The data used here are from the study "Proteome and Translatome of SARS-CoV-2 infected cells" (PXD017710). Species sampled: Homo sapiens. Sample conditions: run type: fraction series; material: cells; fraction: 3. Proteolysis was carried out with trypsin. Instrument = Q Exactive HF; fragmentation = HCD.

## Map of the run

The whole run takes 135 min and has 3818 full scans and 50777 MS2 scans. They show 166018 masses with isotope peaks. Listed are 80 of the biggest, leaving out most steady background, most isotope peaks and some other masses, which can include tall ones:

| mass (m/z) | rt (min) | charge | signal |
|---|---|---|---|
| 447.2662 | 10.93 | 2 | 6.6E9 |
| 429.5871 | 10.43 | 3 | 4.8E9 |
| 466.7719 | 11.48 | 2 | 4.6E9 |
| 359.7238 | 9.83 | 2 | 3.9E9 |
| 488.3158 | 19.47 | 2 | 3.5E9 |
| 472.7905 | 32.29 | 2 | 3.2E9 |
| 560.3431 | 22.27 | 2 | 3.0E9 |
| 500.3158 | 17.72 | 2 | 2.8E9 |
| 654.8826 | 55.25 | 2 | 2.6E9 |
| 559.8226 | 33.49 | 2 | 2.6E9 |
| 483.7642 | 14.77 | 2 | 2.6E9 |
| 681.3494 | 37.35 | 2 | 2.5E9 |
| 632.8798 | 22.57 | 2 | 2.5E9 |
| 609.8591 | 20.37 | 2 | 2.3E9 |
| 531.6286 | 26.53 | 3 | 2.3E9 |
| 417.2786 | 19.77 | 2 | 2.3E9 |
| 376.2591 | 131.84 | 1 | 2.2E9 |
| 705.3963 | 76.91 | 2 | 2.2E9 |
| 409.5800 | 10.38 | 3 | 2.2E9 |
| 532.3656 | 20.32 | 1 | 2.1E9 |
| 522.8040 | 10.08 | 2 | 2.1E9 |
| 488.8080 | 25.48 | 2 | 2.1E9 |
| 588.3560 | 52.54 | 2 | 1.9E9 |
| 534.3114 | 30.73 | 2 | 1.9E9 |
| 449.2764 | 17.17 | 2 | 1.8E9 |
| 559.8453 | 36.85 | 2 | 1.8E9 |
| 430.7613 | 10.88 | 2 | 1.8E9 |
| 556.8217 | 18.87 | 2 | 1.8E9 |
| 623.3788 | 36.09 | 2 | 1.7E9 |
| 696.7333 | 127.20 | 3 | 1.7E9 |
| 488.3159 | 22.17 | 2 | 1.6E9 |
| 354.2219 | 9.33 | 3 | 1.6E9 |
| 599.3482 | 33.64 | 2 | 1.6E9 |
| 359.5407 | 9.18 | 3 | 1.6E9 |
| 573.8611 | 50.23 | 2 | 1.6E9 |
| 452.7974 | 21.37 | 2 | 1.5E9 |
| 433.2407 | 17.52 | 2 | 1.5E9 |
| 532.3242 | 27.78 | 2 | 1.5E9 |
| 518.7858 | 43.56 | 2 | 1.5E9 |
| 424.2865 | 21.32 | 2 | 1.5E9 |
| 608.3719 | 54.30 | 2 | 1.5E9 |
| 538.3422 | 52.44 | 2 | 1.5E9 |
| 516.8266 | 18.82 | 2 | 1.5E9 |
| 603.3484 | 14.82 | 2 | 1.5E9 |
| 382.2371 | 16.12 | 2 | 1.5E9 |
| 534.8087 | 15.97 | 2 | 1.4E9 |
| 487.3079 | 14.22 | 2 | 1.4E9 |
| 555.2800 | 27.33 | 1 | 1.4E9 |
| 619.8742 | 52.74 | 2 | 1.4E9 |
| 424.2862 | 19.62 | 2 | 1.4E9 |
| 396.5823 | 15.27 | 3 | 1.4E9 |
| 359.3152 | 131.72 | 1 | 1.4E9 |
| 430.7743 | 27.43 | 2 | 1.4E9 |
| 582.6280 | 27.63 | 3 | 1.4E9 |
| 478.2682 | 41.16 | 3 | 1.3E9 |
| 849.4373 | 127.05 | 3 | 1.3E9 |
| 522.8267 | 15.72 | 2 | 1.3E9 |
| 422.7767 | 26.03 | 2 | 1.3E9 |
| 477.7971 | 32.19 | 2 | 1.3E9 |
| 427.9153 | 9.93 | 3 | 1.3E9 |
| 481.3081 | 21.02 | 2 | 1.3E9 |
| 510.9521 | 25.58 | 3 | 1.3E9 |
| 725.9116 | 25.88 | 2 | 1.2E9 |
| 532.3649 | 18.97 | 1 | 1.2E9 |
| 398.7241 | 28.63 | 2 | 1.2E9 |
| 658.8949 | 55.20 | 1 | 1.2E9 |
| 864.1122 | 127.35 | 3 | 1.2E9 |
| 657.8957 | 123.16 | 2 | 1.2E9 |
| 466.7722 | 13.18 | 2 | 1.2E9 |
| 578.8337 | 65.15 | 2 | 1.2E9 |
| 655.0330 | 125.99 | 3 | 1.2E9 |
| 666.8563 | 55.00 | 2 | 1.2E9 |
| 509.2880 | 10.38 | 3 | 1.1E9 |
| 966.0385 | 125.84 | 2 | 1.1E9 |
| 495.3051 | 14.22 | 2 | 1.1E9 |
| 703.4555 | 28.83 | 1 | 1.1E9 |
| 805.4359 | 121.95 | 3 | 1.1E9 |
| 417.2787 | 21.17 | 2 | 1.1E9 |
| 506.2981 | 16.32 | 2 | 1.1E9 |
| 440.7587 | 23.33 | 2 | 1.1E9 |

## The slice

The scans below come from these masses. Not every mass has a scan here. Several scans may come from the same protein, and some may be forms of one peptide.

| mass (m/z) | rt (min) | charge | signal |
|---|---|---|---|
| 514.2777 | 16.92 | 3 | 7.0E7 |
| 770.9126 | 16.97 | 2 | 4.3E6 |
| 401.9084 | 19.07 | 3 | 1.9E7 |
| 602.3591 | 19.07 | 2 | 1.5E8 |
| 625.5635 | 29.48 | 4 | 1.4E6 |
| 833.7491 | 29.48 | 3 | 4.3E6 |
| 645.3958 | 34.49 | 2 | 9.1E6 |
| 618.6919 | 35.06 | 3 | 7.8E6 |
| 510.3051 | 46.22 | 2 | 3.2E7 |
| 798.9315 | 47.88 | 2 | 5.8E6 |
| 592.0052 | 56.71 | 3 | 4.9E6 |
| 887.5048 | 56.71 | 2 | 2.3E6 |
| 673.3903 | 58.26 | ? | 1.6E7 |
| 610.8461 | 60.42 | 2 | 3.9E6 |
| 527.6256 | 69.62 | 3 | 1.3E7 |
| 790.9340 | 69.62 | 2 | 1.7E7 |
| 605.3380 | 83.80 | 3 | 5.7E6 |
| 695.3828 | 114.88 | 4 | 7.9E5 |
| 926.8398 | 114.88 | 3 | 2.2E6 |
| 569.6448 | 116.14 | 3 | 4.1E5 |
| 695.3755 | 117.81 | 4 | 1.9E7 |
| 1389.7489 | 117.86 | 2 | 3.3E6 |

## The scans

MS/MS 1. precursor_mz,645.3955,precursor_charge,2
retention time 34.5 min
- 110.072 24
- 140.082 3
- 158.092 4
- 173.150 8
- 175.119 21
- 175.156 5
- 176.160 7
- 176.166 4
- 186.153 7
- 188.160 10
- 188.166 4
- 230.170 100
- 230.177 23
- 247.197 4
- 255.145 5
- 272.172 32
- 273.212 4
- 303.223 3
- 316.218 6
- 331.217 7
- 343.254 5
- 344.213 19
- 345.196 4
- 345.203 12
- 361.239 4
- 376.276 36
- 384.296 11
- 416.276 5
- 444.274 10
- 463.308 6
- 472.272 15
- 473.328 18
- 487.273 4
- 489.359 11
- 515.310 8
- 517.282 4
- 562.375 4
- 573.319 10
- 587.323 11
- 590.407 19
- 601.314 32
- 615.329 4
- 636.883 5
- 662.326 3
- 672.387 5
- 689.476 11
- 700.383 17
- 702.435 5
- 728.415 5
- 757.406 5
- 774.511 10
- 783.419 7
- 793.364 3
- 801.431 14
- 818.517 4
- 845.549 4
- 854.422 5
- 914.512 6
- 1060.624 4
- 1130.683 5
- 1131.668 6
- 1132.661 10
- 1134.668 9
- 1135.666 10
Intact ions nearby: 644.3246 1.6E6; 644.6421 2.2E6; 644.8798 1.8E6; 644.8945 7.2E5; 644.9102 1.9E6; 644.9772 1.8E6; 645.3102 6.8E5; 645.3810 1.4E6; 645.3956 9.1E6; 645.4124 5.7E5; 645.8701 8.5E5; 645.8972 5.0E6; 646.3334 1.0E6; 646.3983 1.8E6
Sequences that fit:
1. [TMT6plex]-NQEVTIK[TMT6plex]: secure
Fragment ions: {"intact tag": 230.17, "y1": 376.28, "b3": 601.31, "y3": 590.41, "b1": 344.21, "b4": 700.38, "b2": 472.27, "b5": 801.43, "y4": 689.48, "y2": 489.36, "a2": 444.27, "a3": 573.32, "b5-H2O": 783.42, "b6": 914.51, "a1": 316.22, "a4": 672.39, "precursor-NH3++": 636.88, "y5": 818.52}

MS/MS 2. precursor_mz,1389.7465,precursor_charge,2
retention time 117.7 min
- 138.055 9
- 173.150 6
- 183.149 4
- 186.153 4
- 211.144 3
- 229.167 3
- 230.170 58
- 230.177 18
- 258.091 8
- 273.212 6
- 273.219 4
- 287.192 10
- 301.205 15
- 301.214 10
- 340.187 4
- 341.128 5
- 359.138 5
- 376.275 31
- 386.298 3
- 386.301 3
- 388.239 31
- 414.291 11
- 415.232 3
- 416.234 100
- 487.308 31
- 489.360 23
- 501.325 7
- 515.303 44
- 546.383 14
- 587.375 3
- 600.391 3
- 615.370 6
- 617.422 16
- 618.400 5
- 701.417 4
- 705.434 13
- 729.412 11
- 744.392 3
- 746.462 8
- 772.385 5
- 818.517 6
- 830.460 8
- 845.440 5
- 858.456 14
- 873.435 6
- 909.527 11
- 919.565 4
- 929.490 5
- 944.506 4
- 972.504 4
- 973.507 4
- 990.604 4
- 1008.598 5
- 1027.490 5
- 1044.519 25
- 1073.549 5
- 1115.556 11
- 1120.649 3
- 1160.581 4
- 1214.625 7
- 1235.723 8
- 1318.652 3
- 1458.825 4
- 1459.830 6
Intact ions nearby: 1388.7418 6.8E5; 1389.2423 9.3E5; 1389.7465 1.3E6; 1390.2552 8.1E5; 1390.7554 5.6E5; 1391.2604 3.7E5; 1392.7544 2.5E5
Sequences that fit:
1. [TMT6plex]-AISNNEADAVTLDGGLVYEAGLK[TMT6plex]: secure
Fragment ions: {"intact tag": 230.17, "y1": 376.28, "b8": 1044.52, "y2": 489.36, "y4": 617.42, "b1": 301.21, "y3": 546.38, "b6": 858.46, "b5": 729.41, "b2": 414.29, "y6": 909.53, "b9": 1115.56, "y5": 746.46, "a6": 830.46, "y10": 1235.72, "b10": 1214.63, "b3": 501.33, "b4": 615.37, "a1": 273.21, "b7": 929.49, "y7": 1008.60, "b8-NH3": 1027.49, "a5": 701.42, "a4": 587.38, "a2": 386.30, "y4-NH3": 600.39}

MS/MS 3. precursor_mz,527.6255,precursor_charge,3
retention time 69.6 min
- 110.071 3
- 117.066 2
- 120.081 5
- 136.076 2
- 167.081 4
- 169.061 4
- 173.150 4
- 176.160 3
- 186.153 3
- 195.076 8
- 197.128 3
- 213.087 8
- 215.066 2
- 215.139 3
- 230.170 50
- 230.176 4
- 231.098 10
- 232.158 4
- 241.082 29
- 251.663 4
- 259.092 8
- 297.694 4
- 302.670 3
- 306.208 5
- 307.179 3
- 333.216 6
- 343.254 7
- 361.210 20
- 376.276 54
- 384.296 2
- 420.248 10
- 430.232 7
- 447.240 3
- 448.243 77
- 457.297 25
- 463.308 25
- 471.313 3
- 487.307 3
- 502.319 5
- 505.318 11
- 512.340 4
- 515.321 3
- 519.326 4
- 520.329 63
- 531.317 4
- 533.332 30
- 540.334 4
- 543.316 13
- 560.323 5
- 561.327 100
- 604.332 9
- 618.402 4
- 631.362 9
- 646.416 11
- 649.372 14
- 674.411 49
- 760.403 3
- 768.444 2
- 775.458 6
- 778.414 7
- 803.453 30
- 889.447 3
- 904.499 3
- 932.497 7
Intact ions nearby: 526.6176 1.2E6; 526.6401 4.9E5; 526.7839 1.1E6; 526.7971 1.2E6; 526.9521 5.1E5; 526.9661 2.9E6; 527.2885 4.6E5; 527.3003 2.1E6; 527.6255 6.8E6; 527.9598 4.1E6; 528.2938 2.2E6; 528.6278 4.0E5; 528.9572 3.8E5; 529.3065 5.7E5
Sequences that fit:
1. [TMT6plex]-MSLIEEEGSK[TMT6plex]: secure
Fragment ions: {"b3": 561.33, "b2": 448.24, "y3": 520.33, "y1": 376.28, "intact tag": 230.17, "b4": 674.41, "a3": 533.33, "b5": 803.45, "int. EE-H2O": 241.08, "y2": 463.31, "b1": 361.21, "y4": 649.37, "b3-H2O": 543.32, "a4": 646.42, "int. EE-CO": 231.10, "a2": 420.25, "y4-H2O": 631.36, "int. EE": 259.09, "b2-H2O": 430.23, "b6": 932.50, "y5": 778.41, "a5": 775.46, "a1": 333.22, "y3-H2O": 502.32, "y3-H2O++": 251.66, "y2++": 232.16, "y5-H2O": 760.40, "a6": 904.50, "y6-H2O": 889.45}

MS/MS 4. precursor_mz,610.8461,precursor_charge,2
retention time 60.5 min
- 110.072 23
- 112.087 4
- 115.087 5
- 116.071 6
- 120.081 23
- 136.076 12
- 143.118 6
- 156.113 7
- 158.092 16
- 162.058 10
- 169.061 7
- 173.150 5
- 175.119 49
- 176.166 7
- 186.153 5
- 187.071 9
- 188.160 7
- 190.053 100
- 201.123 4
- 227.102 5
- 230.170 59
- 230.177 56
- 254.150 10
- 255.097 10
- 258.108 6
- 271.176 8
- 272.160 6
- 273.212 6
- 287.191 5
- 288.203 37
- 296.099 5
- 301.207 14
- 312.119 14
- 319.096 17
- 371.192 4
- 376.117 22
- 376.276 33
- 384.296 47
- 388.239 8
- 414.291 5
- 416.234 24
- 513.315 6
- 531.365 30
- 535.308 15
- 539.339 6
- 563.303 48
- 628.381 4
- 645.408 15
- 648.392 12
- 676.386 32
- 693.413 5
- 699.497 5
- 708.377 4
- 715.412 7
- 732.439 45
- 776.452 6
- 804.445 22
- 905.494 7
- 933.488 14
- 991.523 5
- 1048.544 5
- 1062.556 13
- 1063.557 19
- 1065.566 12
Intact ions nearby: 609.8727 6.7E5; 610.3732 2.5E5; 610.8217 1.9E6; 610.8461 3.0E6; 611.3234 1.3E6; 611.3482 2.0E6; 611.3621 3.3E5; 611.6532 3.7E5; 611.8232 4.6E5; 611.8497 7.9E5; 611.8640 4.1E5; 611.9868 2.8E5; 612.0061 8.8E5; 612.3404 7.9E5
Sequences that fit:
1. [TMT6plex]-GEFIQEIR: secure
Fragment ions: {"intact tag": 230.17, "y1": 175.12, "b3": 563.30, "y2": 288.20, "b4": 676.39, "b2": 416.23, "Imm-F": 120.08, "b5": 804.45, "y1-NH3": 158.09, "a3": 535.31, "b6": 933.49, "a4": 648.39, "y2-NH3": 271.18, "a2": 388.24, "a6": 905.49, "a5": 776.45, "b1": 287.19, "int. IQE": 371.19, "Imm-R-NH3": 112.09}

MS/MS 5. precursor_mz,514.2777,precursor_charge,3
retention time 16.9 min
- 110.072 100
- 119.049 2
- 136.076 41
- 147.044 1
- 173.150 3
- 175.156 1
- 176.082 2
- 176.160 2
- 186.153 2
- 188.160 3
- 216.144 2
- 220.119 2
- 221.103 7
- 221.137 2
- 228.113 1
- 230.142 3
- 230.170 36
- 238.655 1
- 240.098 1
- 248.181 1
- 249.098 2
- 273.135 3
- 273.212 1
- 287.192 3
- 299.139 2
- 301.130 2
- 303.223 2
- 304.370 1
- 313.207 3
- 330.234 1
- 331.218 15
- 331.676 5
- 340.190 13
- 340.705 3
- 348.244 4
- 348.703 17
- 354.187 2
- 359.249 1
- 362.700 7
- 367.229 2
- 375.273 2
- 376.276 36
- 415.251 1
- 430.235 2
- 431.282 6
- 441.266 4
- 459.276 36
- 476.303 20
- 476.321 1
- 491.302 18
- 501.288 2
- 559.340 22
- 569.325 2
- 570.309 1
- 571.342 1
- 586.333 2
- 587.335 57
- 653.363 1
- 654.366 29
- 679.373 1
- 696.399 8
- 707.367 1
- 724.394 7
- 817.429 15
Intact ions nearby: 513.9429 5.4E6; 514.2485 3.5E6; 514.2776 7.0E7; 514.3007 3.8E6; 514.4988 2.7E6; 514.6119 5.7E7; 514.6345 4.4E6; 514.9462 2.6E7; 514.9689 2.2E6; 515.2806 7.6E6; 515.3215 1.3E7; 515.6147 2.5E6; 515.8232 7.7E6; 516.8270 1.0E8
Sequences that fit:
1. [TMT6plex]-TQQHYYDK[TMT6plex]: secure
Fragment ions: {"Imm-H": 110.07, "b3": 587.34, "Imm-Y": 136.08, "intact tag": 230.17, "y1": 376.28, "b2": 459.28, "y3": 654.37, "a3": 559.34, "y2": 491.30, "b1": 331.22, "y4": 817.43, "a4": 696.40, "b4++": 362.70, "b4": 724.39, "a2": 431.28, "b2-H2O": 441.27, "int. HY-CO": 273.14, "int. HY": 301.13, "a1": 303.22, "b3-H2O": 569.33, "b4-NH3++": 354.19, "y1-NH3": 359.25, "b3-NH3": 570.31, "b4-NH3": 707.37}

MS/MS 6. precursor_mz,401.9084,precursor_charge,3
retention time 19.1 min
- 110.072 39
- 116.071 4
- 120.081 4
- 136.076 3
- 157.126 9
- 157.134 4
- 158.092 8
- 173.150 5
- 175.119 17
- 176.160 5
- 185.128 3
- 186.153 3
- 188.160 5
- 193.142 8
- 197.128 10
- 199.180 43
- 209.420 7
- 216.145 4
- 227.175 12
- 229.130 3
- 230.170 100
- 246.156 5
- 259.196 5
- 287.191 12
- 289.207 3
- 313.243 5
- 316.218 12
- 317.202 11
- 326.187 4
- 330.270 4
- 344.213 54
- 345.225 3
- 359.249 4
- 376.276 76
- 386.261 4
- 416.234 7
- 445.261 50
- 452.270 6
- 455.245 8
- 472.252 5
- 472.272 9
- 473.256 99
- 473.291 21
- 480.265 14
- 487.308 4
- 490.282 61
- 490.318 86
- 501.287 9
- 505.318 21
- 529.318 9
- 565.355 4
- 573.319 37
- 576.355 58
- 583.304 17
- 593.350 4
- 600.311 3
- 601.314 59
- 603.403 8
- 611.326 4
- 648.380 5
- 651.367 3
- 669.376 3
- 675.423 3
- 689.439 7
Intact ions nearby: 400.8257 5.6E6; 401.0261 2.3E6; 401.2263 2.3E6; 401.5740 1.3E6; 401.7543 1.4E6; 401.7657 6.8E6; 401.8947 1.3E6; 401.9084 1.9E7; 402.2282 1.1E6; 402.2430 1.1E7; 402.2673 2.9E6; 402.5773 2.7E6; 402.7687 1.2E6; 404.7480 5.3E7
Sequences that fit:
1. [TMT6plex]-GGEQINK[TMT6plex]: secure
Fragment ions: {"intact tag": 230.17, "b3": 473.26, "y2": 490.32, "y1": 376.28, "b4": 601.31, "b2": 344.21, "a3": 445.26, "a4": 573.32, "y2-NH3": 473.29, "b4-H2O": 583.30, "a2": 316.22, "b1": 287.19, "b3-H2O": 455.25, "y3": 603.40, "a1": 259.20, "y1-NH3": 359.25}

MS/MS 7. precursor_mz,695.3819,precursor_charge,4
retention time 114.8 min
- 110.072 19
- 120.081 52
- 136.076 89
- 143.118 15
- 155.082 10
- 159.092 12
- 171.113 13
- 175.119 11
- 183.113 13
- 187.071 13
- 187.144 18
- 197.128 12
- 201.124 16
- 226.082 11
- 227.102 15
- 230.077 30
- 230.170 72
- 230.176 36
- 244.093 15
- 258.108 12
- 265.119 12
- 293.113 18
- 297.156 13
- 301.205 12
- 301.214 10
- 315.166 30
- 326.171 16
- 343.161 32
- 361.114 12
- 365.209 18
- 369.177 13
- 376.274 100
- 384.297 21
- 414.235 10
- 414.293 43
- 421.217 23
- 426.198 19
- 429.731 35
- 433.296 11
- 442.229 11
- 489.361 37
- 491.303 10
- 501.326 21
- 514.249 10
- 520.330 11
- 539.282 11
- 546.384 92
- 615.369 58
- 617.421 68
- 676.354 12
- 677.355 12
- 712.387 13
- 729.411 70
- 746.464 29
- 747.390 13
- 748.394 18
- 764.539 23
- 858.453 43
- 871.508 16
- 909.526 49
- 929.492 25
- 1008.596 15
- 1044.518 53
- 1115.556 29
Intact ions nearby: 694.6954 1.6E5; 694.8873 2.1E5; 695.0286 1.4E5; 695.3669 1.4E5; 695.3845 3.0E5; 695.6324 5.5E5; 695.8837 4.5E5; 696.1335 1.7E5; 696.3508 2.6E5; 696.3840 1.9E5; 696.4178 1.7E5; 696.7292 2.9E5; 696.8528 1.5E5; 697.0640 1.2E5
The same neutral mass as scan 2, in a different charge state, but 3 min earlier. Shared peaks include scan 2's b9, y1, y2, y3, y4, y5, y6 and y7.
Sequences that fit:
1. [TMT6plex]-AISNNEADAVTLDGGLVYEAGLK[TMT6plex]: secure
Fragment ions: {"y1": 376.27, "y3": 546.38, "Imm-Y": 136.08, "intact tag": 230.17, "b5": 729.41, "y4": 617.42, "b4": 615.37, "b8": 1044.52, "y6": 909.53, "b2": 414.29, "b6": 858.45, "y2": 489.36, "int. LDGG": 343.16, "int. DGG": 230.08, "int. ISN": 315.17, "y5": 746.46, "b9": 1115.56, "b7": 929.49, "b3": 501.33, "int. YE": 293.11, "int. IS": 201.12, "y7": 1008.60, "int. AV-CO": 143.12, "int. NE": 244.09, "b5-NH3": 712.39, "int. IS-H2O": 183.11, "int. ISN-H2O": 297.16, "int. AV": 171.11, "int. AD": 187.07, "int. YE-CO": 265.12, "int. ADA": 258.11, "b1": 301.21, "int. NE-H2O": 226.08}

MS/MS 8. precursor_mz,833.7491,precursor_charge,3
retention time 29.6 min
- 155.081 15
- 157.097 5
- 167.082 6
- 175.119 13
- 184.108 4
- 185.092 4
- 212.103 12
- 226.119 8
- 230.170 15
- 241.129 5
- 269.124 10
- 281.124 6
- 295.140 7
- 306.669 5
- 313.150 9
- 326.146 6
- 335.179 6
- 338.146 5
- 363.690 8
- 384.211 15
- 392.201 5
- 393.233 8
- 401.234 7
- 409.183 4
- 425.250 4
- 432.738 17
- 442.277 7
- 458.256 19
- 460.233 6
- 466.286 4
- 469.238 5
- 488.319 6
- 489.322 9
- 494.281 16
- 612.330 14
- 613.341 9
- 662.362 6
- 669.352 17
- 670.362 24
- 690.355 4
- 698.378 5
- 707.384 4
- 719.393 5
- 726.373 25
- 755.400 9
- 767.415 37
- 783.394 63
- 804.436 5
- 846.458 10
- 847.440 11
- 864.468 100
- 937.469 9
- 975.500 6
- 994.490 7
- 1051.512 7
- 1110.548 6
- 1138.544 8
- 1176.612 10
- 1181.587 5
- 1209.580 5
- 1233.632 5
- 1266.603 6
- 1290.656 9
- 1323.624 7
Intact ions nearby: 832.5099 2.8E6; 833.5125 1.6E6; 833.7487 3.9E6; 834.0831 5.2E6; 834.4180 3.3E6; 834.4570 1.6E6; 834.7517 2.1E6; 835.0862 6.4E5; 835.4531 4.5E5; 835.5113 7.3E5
Sequences that fit:
1. [TMT6plex]-GGGGPGGGGPGGGSAGGPSQPPGGGGPGIR: secure
Fragment ions: {"y10": 864.47, "b9": 783.39, "y9": 767.42, "b8": 726.37, "y8": 670.36, "b4": 458.26, "b7": 669.35, "y10++": 432.74, "y9++": 384.21, "int. GP": 155.08, "intact tag": 230.17, "b6": 612.33, "y1": 175.12, "int. GGP": 212.10, "y10-NH3": 847.44, "y13": 1176.61, "int. GGGP": 269.12, "a9": 755.40, "y7": 613.34, "b11": 937.47, "y15": 1290.66, "int. PSQ": 313.15, "b14": 1138.54, "int. QP": 226.12, "b12": 994.49, "int. PSQ-H2O": 295.14, "y4": 442.28, "b3": 401.23, "b13": 1051.51, "b17": 1323.62, "y11-NH3": 975.50, "a14": 1110.55, "b16": 1266.60, "int. PS-H2O": 167.08, "int. PGGGG": 326.15, "int. PS-CO": 157.10, "a15": 1181.59, "b15": 1209.58, "a8": 698.38, "y14": 1233.63, "int. PS": 185.09, "y4-NH3": 425.25}

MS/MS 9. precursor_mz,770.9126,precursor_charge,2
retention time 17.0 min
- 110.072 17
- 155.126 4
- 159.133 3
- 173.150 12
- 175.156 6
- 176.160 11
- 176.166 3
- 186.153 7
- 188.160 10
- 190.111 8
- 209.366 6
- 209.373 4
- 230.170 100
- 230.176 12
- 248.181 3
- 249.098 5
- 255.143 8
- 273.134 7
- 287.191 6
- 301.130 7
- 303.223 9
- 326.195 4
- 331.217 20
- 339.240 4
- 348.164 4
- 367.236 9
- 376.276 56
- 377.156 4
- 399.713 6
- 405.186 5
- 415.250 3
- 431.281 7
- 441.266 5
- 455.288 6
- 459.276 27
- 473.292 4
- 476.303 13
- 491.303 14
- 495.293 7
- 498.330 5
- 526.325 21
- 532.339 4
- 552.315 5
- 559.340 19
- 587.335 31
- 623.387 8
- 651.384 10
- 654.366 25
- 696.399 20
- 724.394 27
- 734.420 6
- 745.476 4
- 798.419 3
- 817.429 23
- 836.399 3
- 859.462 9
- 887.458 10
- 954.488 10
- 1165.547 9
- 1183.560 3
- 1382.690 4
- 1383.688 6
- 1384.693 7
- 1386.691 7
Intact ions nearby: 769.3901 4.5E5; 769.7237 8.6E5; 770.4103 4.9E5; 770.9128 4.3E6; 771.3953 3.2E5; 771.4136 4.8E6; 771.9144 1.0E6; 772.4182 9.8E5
The same neutral mass as scan 5, at another charge and at about the same time. Shared peaks include that scan's b1, b2, b3, b4, y1, y2, y3 and y4.
Sequences that fit:
1. [TMT6plex]-TQQHYYDK[TMT6plex]: secure
Fragment ions: {"intact tag": 230.17, "y1": 376.28, "b3": 587.34, "b2": 459.28, "b4": 724.39, "y3": 654.37, "y4": 817.43, "a4": 696.40, "b1": 331.22, "a3": 559.34, "Imm-H": 110.07, "y2": 491.30, "b5": 887.46, "y5": 954.49, "a1": 303.22, "a5": 859.46, "b7": 1165.55, "a2": 431.28, "int. HY-CO": 273.13, "int. HY": 301.13, "b2-H2O": 441.27, "y2-H2O": 473.29}

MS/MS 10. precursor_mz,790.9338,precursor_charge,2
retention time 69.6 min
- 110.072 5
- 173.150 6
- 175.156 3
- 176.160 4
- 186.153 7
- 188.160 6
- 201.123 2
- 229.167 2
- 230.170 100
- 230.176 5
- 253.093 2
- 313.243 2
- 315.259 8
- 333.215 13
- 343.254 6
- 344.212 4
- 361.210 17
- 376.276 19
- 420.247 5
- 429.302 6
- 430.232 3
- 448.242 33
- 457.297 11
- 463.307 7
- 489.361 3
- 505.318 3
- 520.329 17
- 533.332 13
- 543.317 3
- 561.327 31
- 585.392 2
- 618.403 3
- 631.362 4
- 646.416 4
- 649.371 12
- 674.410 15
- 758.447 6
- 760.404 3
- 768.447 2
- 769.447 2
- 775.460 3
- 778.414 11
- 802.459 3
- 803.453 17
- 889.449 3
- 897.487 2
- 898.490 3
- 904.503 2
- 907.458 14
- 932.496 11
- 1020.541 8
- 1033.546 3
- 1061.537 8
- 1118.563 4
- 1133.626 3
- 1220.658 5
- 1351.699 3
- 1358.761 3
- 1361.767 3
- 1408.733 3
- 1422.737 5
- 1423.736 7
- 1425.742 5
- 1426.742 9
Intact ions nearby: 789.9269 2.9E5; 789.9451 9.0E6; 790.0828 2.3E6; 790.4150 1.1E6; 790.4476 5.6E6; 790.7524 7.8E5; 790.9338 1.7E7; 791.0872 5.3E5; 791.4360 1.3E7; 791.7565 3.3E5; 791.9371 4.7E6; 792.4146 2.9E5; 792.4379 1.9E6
Same neutral mass as scan 3, at another charge and at about the same time. Shared peaks include scan 3's b4, b5, b6, y1, y2, y3, y4 and y5.
Sequences that fit:
1. [TMT6plex]-MSLIEEEGSK[TMT6plex]: secure
Fragment ions: {"intact tag": 230.17, "b2": 448.24, "b3": 561.33, "y1": 376.28, "b5": 803.45, "b1": 361.21, "y3": 520.33, "b4": 674.41, "y6": 907.46, "a3": 533.33, "a1": 333.22, "y4": 649.37, "y5": 778.41, "b6": 932.50, "y7": 1020.54, "b7": 1061.54, "y2": 463.31, "y9": 1220.66, "a2": 420.25, "y4-H2O": 631.36, "b8": 1118.56, "a4": 646.42, "y6-H2O": 889.45, "a5": 775.46, "b3-H2O": 543.32, "y5-H2O": 760.40, "b2-H2O": 430.23, "a7": 1033.55, "y8": 1133.63, "a6": 904.50, "int. SL": 201.12}

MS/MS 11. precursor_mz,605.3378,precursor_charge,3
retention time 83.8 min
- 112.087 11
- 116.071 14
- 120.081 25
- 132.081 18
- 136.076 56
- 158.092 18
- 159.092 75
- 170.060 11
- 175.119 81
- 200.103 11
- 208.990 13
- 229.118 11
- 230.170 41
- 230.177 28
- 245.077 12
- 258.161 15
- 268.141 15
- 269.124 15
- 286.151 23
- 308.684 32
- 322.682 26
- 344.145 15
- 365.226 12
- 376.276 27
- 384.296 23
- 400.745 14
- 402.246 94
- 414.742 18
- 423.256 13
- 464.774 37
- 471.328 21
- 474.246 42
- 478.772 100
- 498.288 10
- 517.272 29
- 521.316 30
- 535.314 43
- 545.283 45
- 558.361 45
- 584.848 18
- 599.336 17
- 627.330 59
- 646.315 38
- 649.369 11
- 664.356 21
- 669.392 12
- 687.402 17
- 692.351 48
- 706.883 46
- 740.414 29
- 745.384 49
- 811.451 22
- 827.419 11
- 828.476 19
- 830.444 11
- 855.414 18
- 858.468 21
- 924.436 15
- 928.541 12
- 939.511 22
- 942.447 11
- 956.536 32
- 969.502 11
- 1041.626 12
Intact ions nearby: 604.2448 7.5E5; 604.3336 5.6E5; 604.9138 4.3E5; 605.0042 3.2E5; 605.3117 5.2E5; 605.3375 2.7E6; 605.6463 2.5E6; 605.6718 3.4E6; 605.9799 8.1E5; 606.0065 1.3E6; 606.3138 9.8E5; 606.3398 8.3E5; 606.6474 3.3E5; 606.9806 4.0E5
Sequences that fit:
1. [TMT6plex]-EREIAQLVEDVQR: secure
Fragment ions: {"b6++": 478.77, "y3": 402.25, "y1": 175.12, "b3-NH3": 627.33, "y6": 745.38, "b10++": 706.88, "b7++": 535.31, "intact tag": 230.17, "y5": 646.32, "b6": 956.54, "y4": 517.27, "b4-NH3": 740.41, "b3++": 322.68, "y2-NH3": 286.15, "b5-NH3": 811.45, "b6-NH3": 939.51, "y7": 858.47, "b5": 828.48, "y1-NH3": 158.09, "b8++": 584.85, "b5++": 414.74, "precursor-H2O+++": 599.34, "b2++": 258.16, "int. VED": 344.15, "a6": 928.54, "int. ED": 245.08, "int. VE": 229.12, "Imm-R-NH3": 112.09, "y8-NH3": 969.50, "b9++": 649.37, "int. AQ": 200.10, "b2-NH3": 498.29}

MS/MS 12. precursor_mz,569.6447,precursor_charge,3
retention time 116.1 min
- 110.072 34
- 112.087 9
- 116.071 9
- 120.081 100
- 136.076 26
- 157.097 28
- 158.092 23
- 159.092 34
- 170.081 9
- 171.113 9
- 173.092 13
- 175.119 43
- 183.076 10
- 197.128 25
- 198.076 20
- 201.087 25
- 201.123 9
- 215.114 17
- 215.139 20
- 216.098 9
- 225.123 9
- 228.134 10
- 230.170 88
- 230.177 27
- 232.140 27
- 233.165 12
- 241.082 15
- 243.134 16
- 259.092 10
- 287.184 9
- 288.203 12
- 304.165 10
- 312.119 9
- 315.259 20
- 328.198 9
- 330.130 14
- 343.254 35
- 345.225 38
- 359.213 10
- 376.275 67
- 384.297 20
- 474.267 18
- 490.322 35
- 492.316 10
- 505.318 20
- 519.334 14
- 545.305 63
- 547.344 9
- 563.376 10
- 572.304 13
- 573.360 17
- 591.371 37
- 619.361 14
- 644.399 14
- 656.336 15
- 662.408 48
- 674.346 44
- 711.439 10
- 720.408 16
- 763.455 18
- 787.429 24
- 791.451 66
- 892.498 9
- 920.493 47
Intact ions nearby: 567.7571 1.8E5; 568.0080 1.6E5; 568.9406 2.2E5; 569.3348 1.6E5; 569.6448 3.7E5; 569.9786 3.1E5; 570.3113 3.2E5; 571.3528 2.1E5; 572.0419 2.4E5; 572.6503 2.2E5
Sequences that fit:
1. [TMT6plex]-IFTAEELEAEIGR: secure
Fragment ions: {"Imm-F": 120.08, "intact tag": 230.17, "b5": 791.45, "y5": 545.31, "b4": 662.41, "b6": 920.49, "y6": 674.35, "y1": 175.12, "y3": 345.23, "b3": 591.37, "b1": 343.25, "b2": 490.32, "y2": 232.14, "int. AE": 201.09, "y7": 787.43, "y1-NH3": 158.09, "int. EL-CO": 215.14, "a1": 315.26, "y4": 474.27, "a5": 763.46, "b3-H2O": 573.36, "y2-NH3": 215.11, "int. EL": 243.13, "int. EE-H2O": 241.08, "y6-H2O": 656.34, "int. AEE": 330.13, "b4-H2O": 644.40, "int. TA": 173.09, "int. AE-H2O": 183.08, "a3": 563.38, "int. EE": 259.09, "Imm-R-NH3": 112.09, "a6": 892.50, "int. IG": 171.11, "int. AEE-H2O": 312.12, "y3-NH3": 328.20, "int. EL-H2O": 225.12}

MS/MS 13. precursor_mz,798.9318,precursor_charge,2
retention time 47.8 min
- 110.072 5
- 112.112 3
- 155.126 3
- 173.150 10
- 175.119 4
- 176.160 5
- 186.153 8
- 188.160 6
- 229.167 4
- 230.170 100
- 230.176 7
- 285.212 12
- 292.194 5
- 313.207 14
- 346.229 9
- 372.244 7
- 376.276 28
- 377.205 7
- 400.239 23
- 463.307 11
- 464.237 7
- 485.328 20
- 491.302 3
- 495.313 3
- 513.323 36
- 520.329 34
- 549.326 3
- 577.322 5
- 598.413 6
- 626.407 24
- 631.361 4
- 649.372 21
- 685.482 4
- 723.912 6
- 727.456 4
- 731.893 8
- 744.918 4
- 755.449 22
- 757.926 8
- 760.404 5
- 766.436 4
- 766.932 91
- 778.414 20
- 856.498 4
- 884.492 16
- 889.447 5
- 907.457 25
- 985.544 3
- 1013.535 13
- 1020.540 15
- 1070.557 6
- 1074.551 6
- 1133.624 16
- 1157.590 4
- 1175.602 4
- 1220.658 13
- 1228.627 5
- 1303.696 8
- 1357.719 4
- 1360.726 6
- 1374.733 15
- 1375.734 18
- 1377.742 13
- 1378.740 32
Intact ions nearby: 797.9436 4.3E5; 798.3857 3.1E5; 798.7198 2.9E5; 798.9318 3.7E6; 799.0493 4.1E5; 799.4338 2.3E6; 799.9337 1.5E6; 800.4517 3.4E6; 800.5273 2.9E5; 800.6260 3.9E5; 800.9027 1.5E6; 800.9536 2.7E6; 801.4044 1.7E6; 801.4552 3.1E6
Compared with scan 3, this peptide measures about 15.99 Da heavier. The peaks in common include that scan's y1, y2, y3, y4 and y5. Moved by the same mass: scan 3's b1 to 377.21, b2 to 464.24, b3 to 577.32.
Sequences that fit:
1. [TMT6plex]-M[Oxidation]SLIEEEGSK[TMT6plex]: secure
Fragment ions: {"intact tag": 230.17, "precursor-CH4SO++": 766.93, "b3-CH4SO": 513.32, "y3": 520.33, "y1": 376.28, "y6": 907.46, "b4-CH4SO": 626.41, "b2-CH4SO": 400.24, "b5-CH4SO": 755.45, "y4": 649.37, "y5": 778.41, "y8": 1133.62, "b6-CH4SO": 884.49, "y7": 1020.54, "b7-CH4SO": 1013.54, "y9": 1220.66, "y2": 463.31, "b1": 377.21, "b2": 464.24, "b8-CH4SO": 1070.56, "b3": 577.32, "y6-H2O": 889.45, "y5-H2O": 760.40, "b9-CH4SO": 1157.59, "y4-H2O": 631.36, "a3": 549.33}

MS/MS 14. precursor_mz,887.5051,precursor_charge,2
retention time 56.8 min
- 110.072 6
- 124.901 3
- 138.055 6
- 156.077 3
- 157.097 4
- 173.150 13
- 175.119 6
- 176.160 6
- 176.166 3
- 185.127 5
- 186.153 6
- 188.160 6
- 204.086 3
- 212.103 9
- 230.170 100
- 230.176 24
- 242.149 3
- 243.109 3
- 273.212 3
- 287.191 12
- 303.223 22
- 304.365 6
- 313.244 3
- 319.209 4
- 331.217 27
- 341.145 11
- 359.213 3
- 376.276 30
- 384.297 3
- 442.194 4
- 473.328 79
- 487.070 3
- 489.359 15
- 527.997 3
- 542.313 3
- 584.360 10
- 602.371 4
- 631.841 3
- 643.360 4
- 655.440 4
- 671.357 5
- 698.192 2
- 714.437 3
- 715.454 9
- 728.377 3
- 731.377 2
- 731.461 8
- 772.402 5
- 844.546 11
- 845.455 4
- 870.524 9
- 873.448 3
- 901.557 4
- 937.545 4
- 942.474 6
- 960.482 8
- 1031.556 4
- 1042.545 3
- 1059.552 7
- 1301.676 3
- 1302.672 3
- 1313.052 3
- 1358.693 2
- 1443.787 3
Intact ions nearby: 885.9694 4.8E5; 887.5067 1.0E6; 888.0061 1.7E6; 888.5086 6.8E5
Sequences that fit:
1. [TMT6plex]-TPNETTSVLEPK[TMT6plex]: secure
Fragment ions: {"intact tag": 230.17, "y2": 473.33, "y1": 376.28, "b1": 331.22, "a1": 303.22, "int. PNE": 341.15, "y3-H2O": 584.36, "y4": 715.45, "int. PN": 212.10, "b7": 960.48, "b8": 1059.55, "b7-H2O": 942.47, "b5": 772.40, "b4": 671.36, "y3": 602.37, "a8": 1031.56, "int. PNET": 442.19, "a4": 643.36, "a6": 845.46, "y6": 901.56, "b6": 873.45, "b10 13C": 1302.67, "b3": 542.31, "y11": 1443.79, "b10": 1301.68}

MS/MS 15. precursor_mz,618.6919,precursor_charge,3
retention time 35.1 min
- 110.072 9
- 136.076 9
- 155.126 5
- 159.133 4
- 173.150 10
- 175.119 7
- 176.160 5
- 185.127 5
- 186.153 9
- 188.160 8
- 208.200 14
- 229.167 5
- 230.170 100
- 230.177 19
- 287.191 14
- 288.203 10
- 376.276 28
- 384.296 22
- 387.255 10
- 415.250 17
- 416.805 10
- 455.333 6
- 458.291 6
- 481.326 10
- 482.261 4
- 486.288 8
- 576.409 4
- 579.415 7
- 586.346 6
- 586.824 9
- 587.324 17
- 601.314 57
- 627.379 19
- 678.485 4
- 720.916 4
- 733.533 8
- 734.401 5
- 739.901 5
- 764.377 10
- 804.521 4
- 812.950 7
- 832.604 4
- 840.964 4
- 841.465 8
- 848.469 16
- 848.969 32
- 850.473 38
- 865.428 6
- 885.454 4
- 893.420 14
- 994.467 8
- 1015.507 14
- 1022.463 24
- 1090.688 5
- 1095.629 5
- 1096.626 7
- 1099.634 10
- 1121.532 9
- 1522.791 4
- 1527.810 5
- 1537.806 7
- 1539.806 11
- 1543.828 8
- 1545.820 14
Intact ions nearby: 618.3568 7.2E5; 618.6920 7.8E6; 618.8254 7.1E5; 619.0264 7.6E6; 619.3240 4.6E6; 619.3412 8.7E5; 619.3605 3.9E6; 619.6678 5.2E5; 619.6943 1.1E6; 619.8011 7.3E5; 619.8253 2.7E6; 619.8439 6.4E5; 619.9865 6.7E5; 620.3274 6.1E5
Sequences that fit:
1. [TMT6plex]-GQADYEEVK[TMT6plex]K[TMT6plex]: secure
Fragment ions: {"intact tag": 230.17, "b4": 601.31, "y1": 376.28, "b7": 1022.46, "y6++": 627.38, "b2": 415.25, "b6": 893.42, "b1": 287.19, "y4++": 481.33, "a2": 387.26, "b5": 764.38, "y3++": 416.81, "Imm-Y": 136.08, "b8": 1121.53, "b3": 486.29, "y2": 733.53, "a7": 994.47, "a3": 458.29, "a6": 865.43, "y5": 1090.69, "b9++": 739.90, "y3": 832.60}

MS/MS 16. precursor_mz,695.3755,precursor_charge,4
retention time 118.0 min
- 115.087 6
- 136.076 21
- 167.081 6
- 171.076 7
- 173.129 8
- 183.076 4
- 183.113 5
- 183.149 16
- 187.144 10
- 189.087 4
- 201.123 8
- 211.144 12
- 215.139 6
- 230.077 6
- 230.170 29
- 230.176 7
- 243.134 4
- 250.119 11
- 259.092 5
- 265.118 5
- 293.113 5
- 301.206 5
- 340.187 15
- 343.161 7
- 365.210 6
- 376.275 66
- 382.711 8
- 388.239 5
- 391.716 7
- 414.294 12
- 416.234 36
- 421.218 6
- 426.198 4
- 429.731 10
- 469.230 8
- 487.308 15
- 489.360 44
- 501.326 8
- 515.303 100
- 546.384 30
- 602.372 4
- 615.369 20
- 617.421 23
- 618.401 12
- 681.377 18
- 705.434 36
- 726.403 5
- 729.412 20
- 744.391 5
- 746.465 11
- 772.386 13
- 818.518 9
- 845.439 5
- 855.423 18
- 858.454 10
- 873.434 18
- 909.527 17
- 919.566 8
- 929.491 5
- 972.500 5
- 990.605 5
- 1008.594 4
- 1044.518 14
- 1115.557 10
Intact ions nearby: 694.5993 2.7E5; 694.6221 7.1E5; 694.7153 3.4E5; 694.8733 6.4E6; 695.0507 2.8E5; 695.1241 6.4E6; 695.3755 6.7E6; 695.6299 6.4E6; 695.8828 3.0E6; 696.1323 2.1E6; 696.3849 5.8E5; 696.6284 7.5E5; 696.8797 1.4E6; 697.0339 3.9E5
Same neutral mass as scan 2, in a different charge state and at about the same time. Shared peaks include that scan's b9, y1, y2, y3, y4, y5, y6 and y7.
Sequences that fit:
1. [TMT6plex]-AISNNEADAVTLDGGLVYEAGLK[TMT6plex]: probable
Fragment ions: {"y1": 376.28, "y2": 489.36, "y3": 546.38, "intact tag": 230.17, "y4": 617.42, "Imm-Y": 136.08, "b5": 729.41, "b4": 615.37, "y6": 909.53, "b8": 1044.52, "b2": 414.29, "y5": 746.47, "b9": 1115.56, "b6": 858.45, "b3": 501.33, "int. LDGG": 343.16, "int. DGG": 230.08, "b1": 301.21, "b7": 929.49, "y7": 1008.59}

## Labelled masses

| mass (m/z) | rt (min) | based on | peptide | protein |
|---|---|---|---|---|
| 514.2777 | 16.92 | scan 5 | [TMT6plex]-TQQHYYDK[TMT6plex] | PYGL |
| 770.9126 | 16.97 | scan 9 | [TMT6plex]-TQQHYYDK[TMT6plex] | PYGL |
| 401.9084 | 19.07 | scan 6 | [TMT6plex]-GGEQINK[TMT6plex] | KHSRP |
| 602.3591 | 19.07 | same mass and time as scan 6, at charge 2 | [TMT6plex]-GGEQINK[TMT6plex] | KHSRP |
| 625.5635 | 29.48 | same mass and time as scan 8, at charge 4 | [TMT6plex]-GGGGPGGGGPGGGSAGGPSQPPGGGGPGIR | KHSRP |
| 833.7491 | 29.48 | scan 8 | [TMT6plex]-GGGGPGGGGPGGGSAGGPSQPPGGGGPGIR | KHSRP |
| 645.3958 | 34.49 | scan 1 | [TMT6plex]-NQEVTIK[TMT6plex] | CUX1 |
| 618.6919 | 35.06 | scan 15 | [TMT6plex]-GQADYEEVK[TMT6plex]K[TMT6plex] | CUX1 |
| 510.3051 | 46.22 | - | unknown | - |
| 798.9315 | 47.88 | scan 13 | [TMT6plex]-M[Oxidation]SLIEEEGSK[TMT6plex] | PYGL |
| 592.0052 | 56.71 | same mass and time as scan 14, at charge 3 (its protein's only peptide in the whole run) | [TMT6plex]-TPNETTSVLEPK[TMT6plex] | PNISR (rests on one peptide) |
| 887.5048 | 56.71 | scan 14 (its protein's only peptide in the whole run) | [TMT6plex]-TPNETTSVLEPK[TMT6plex] | PNISR (rests on one peptide) |
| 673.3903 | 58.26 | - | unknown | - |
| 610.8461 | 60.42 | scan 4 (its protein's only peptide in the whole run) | [TMT6plex]-GEFIQEIR | OAS1 (rests on one peptide) |
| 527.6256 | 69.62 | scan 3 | [TMT6plex]-MSLIEEEGSK[TMT6plex] | PYGL |
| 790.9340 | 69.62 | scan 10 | [TMT6plex]-MSLIEEEGSK[TMT6plex] | PYGL |
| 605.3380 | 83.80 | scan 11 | [TMT6plex]-EREIAQLVEDVQR | CUX1 |
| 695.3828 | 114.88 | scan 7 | [TMT6plex]-AISNNEADAVTLDGGLVYEAGLK[TMT6plex] | TF of Bos taurus, a contaminant |
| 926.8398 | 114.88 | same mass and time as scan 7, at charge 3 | [TMT6plex]-AISNNEADAVTLDGGLVYEAGLK[TMT6plex] | TF of Bos taurus, a contaminant |
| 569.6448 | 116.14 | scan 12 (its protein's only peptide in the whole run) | [TMT6plex]-IFTAEELEAEIGR | HSPA13 (rests on one peptide) |
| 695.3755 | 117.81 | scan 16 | [TMT6plex]-AISNNEADAVTLDGGLVYEAGLK[TMT6plex] | TF of Bos taurus, a contaminant |
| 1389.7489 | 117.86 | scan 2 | [TMT6plex]-AISNNEADAVTLDGGLVYEAGLK[TMT6plex] | TF of Bos taurus, a contaminant |

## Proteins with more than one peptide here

- Scans 1, 11 and 15: 3 peptides of Homeobox protein cut-like 1 (CUX1, P39880). These scans cover residues 134-140, 296-308 and 347-356 of its 1505 residues.
- Scans 3, 5, 9, 10 and 13: 2 peptides of Glycogen phosphorylase, liver form (PYGL, P06737). These scans cover residues 71-78 and 429-438 of its 847 residues.
- Scans 6 and 8: 2 peptides of Far upstream element-binding protein 2 (KHSRP, Q92945). These scans cover residues 41-70 and 163-169 of its 711 residues.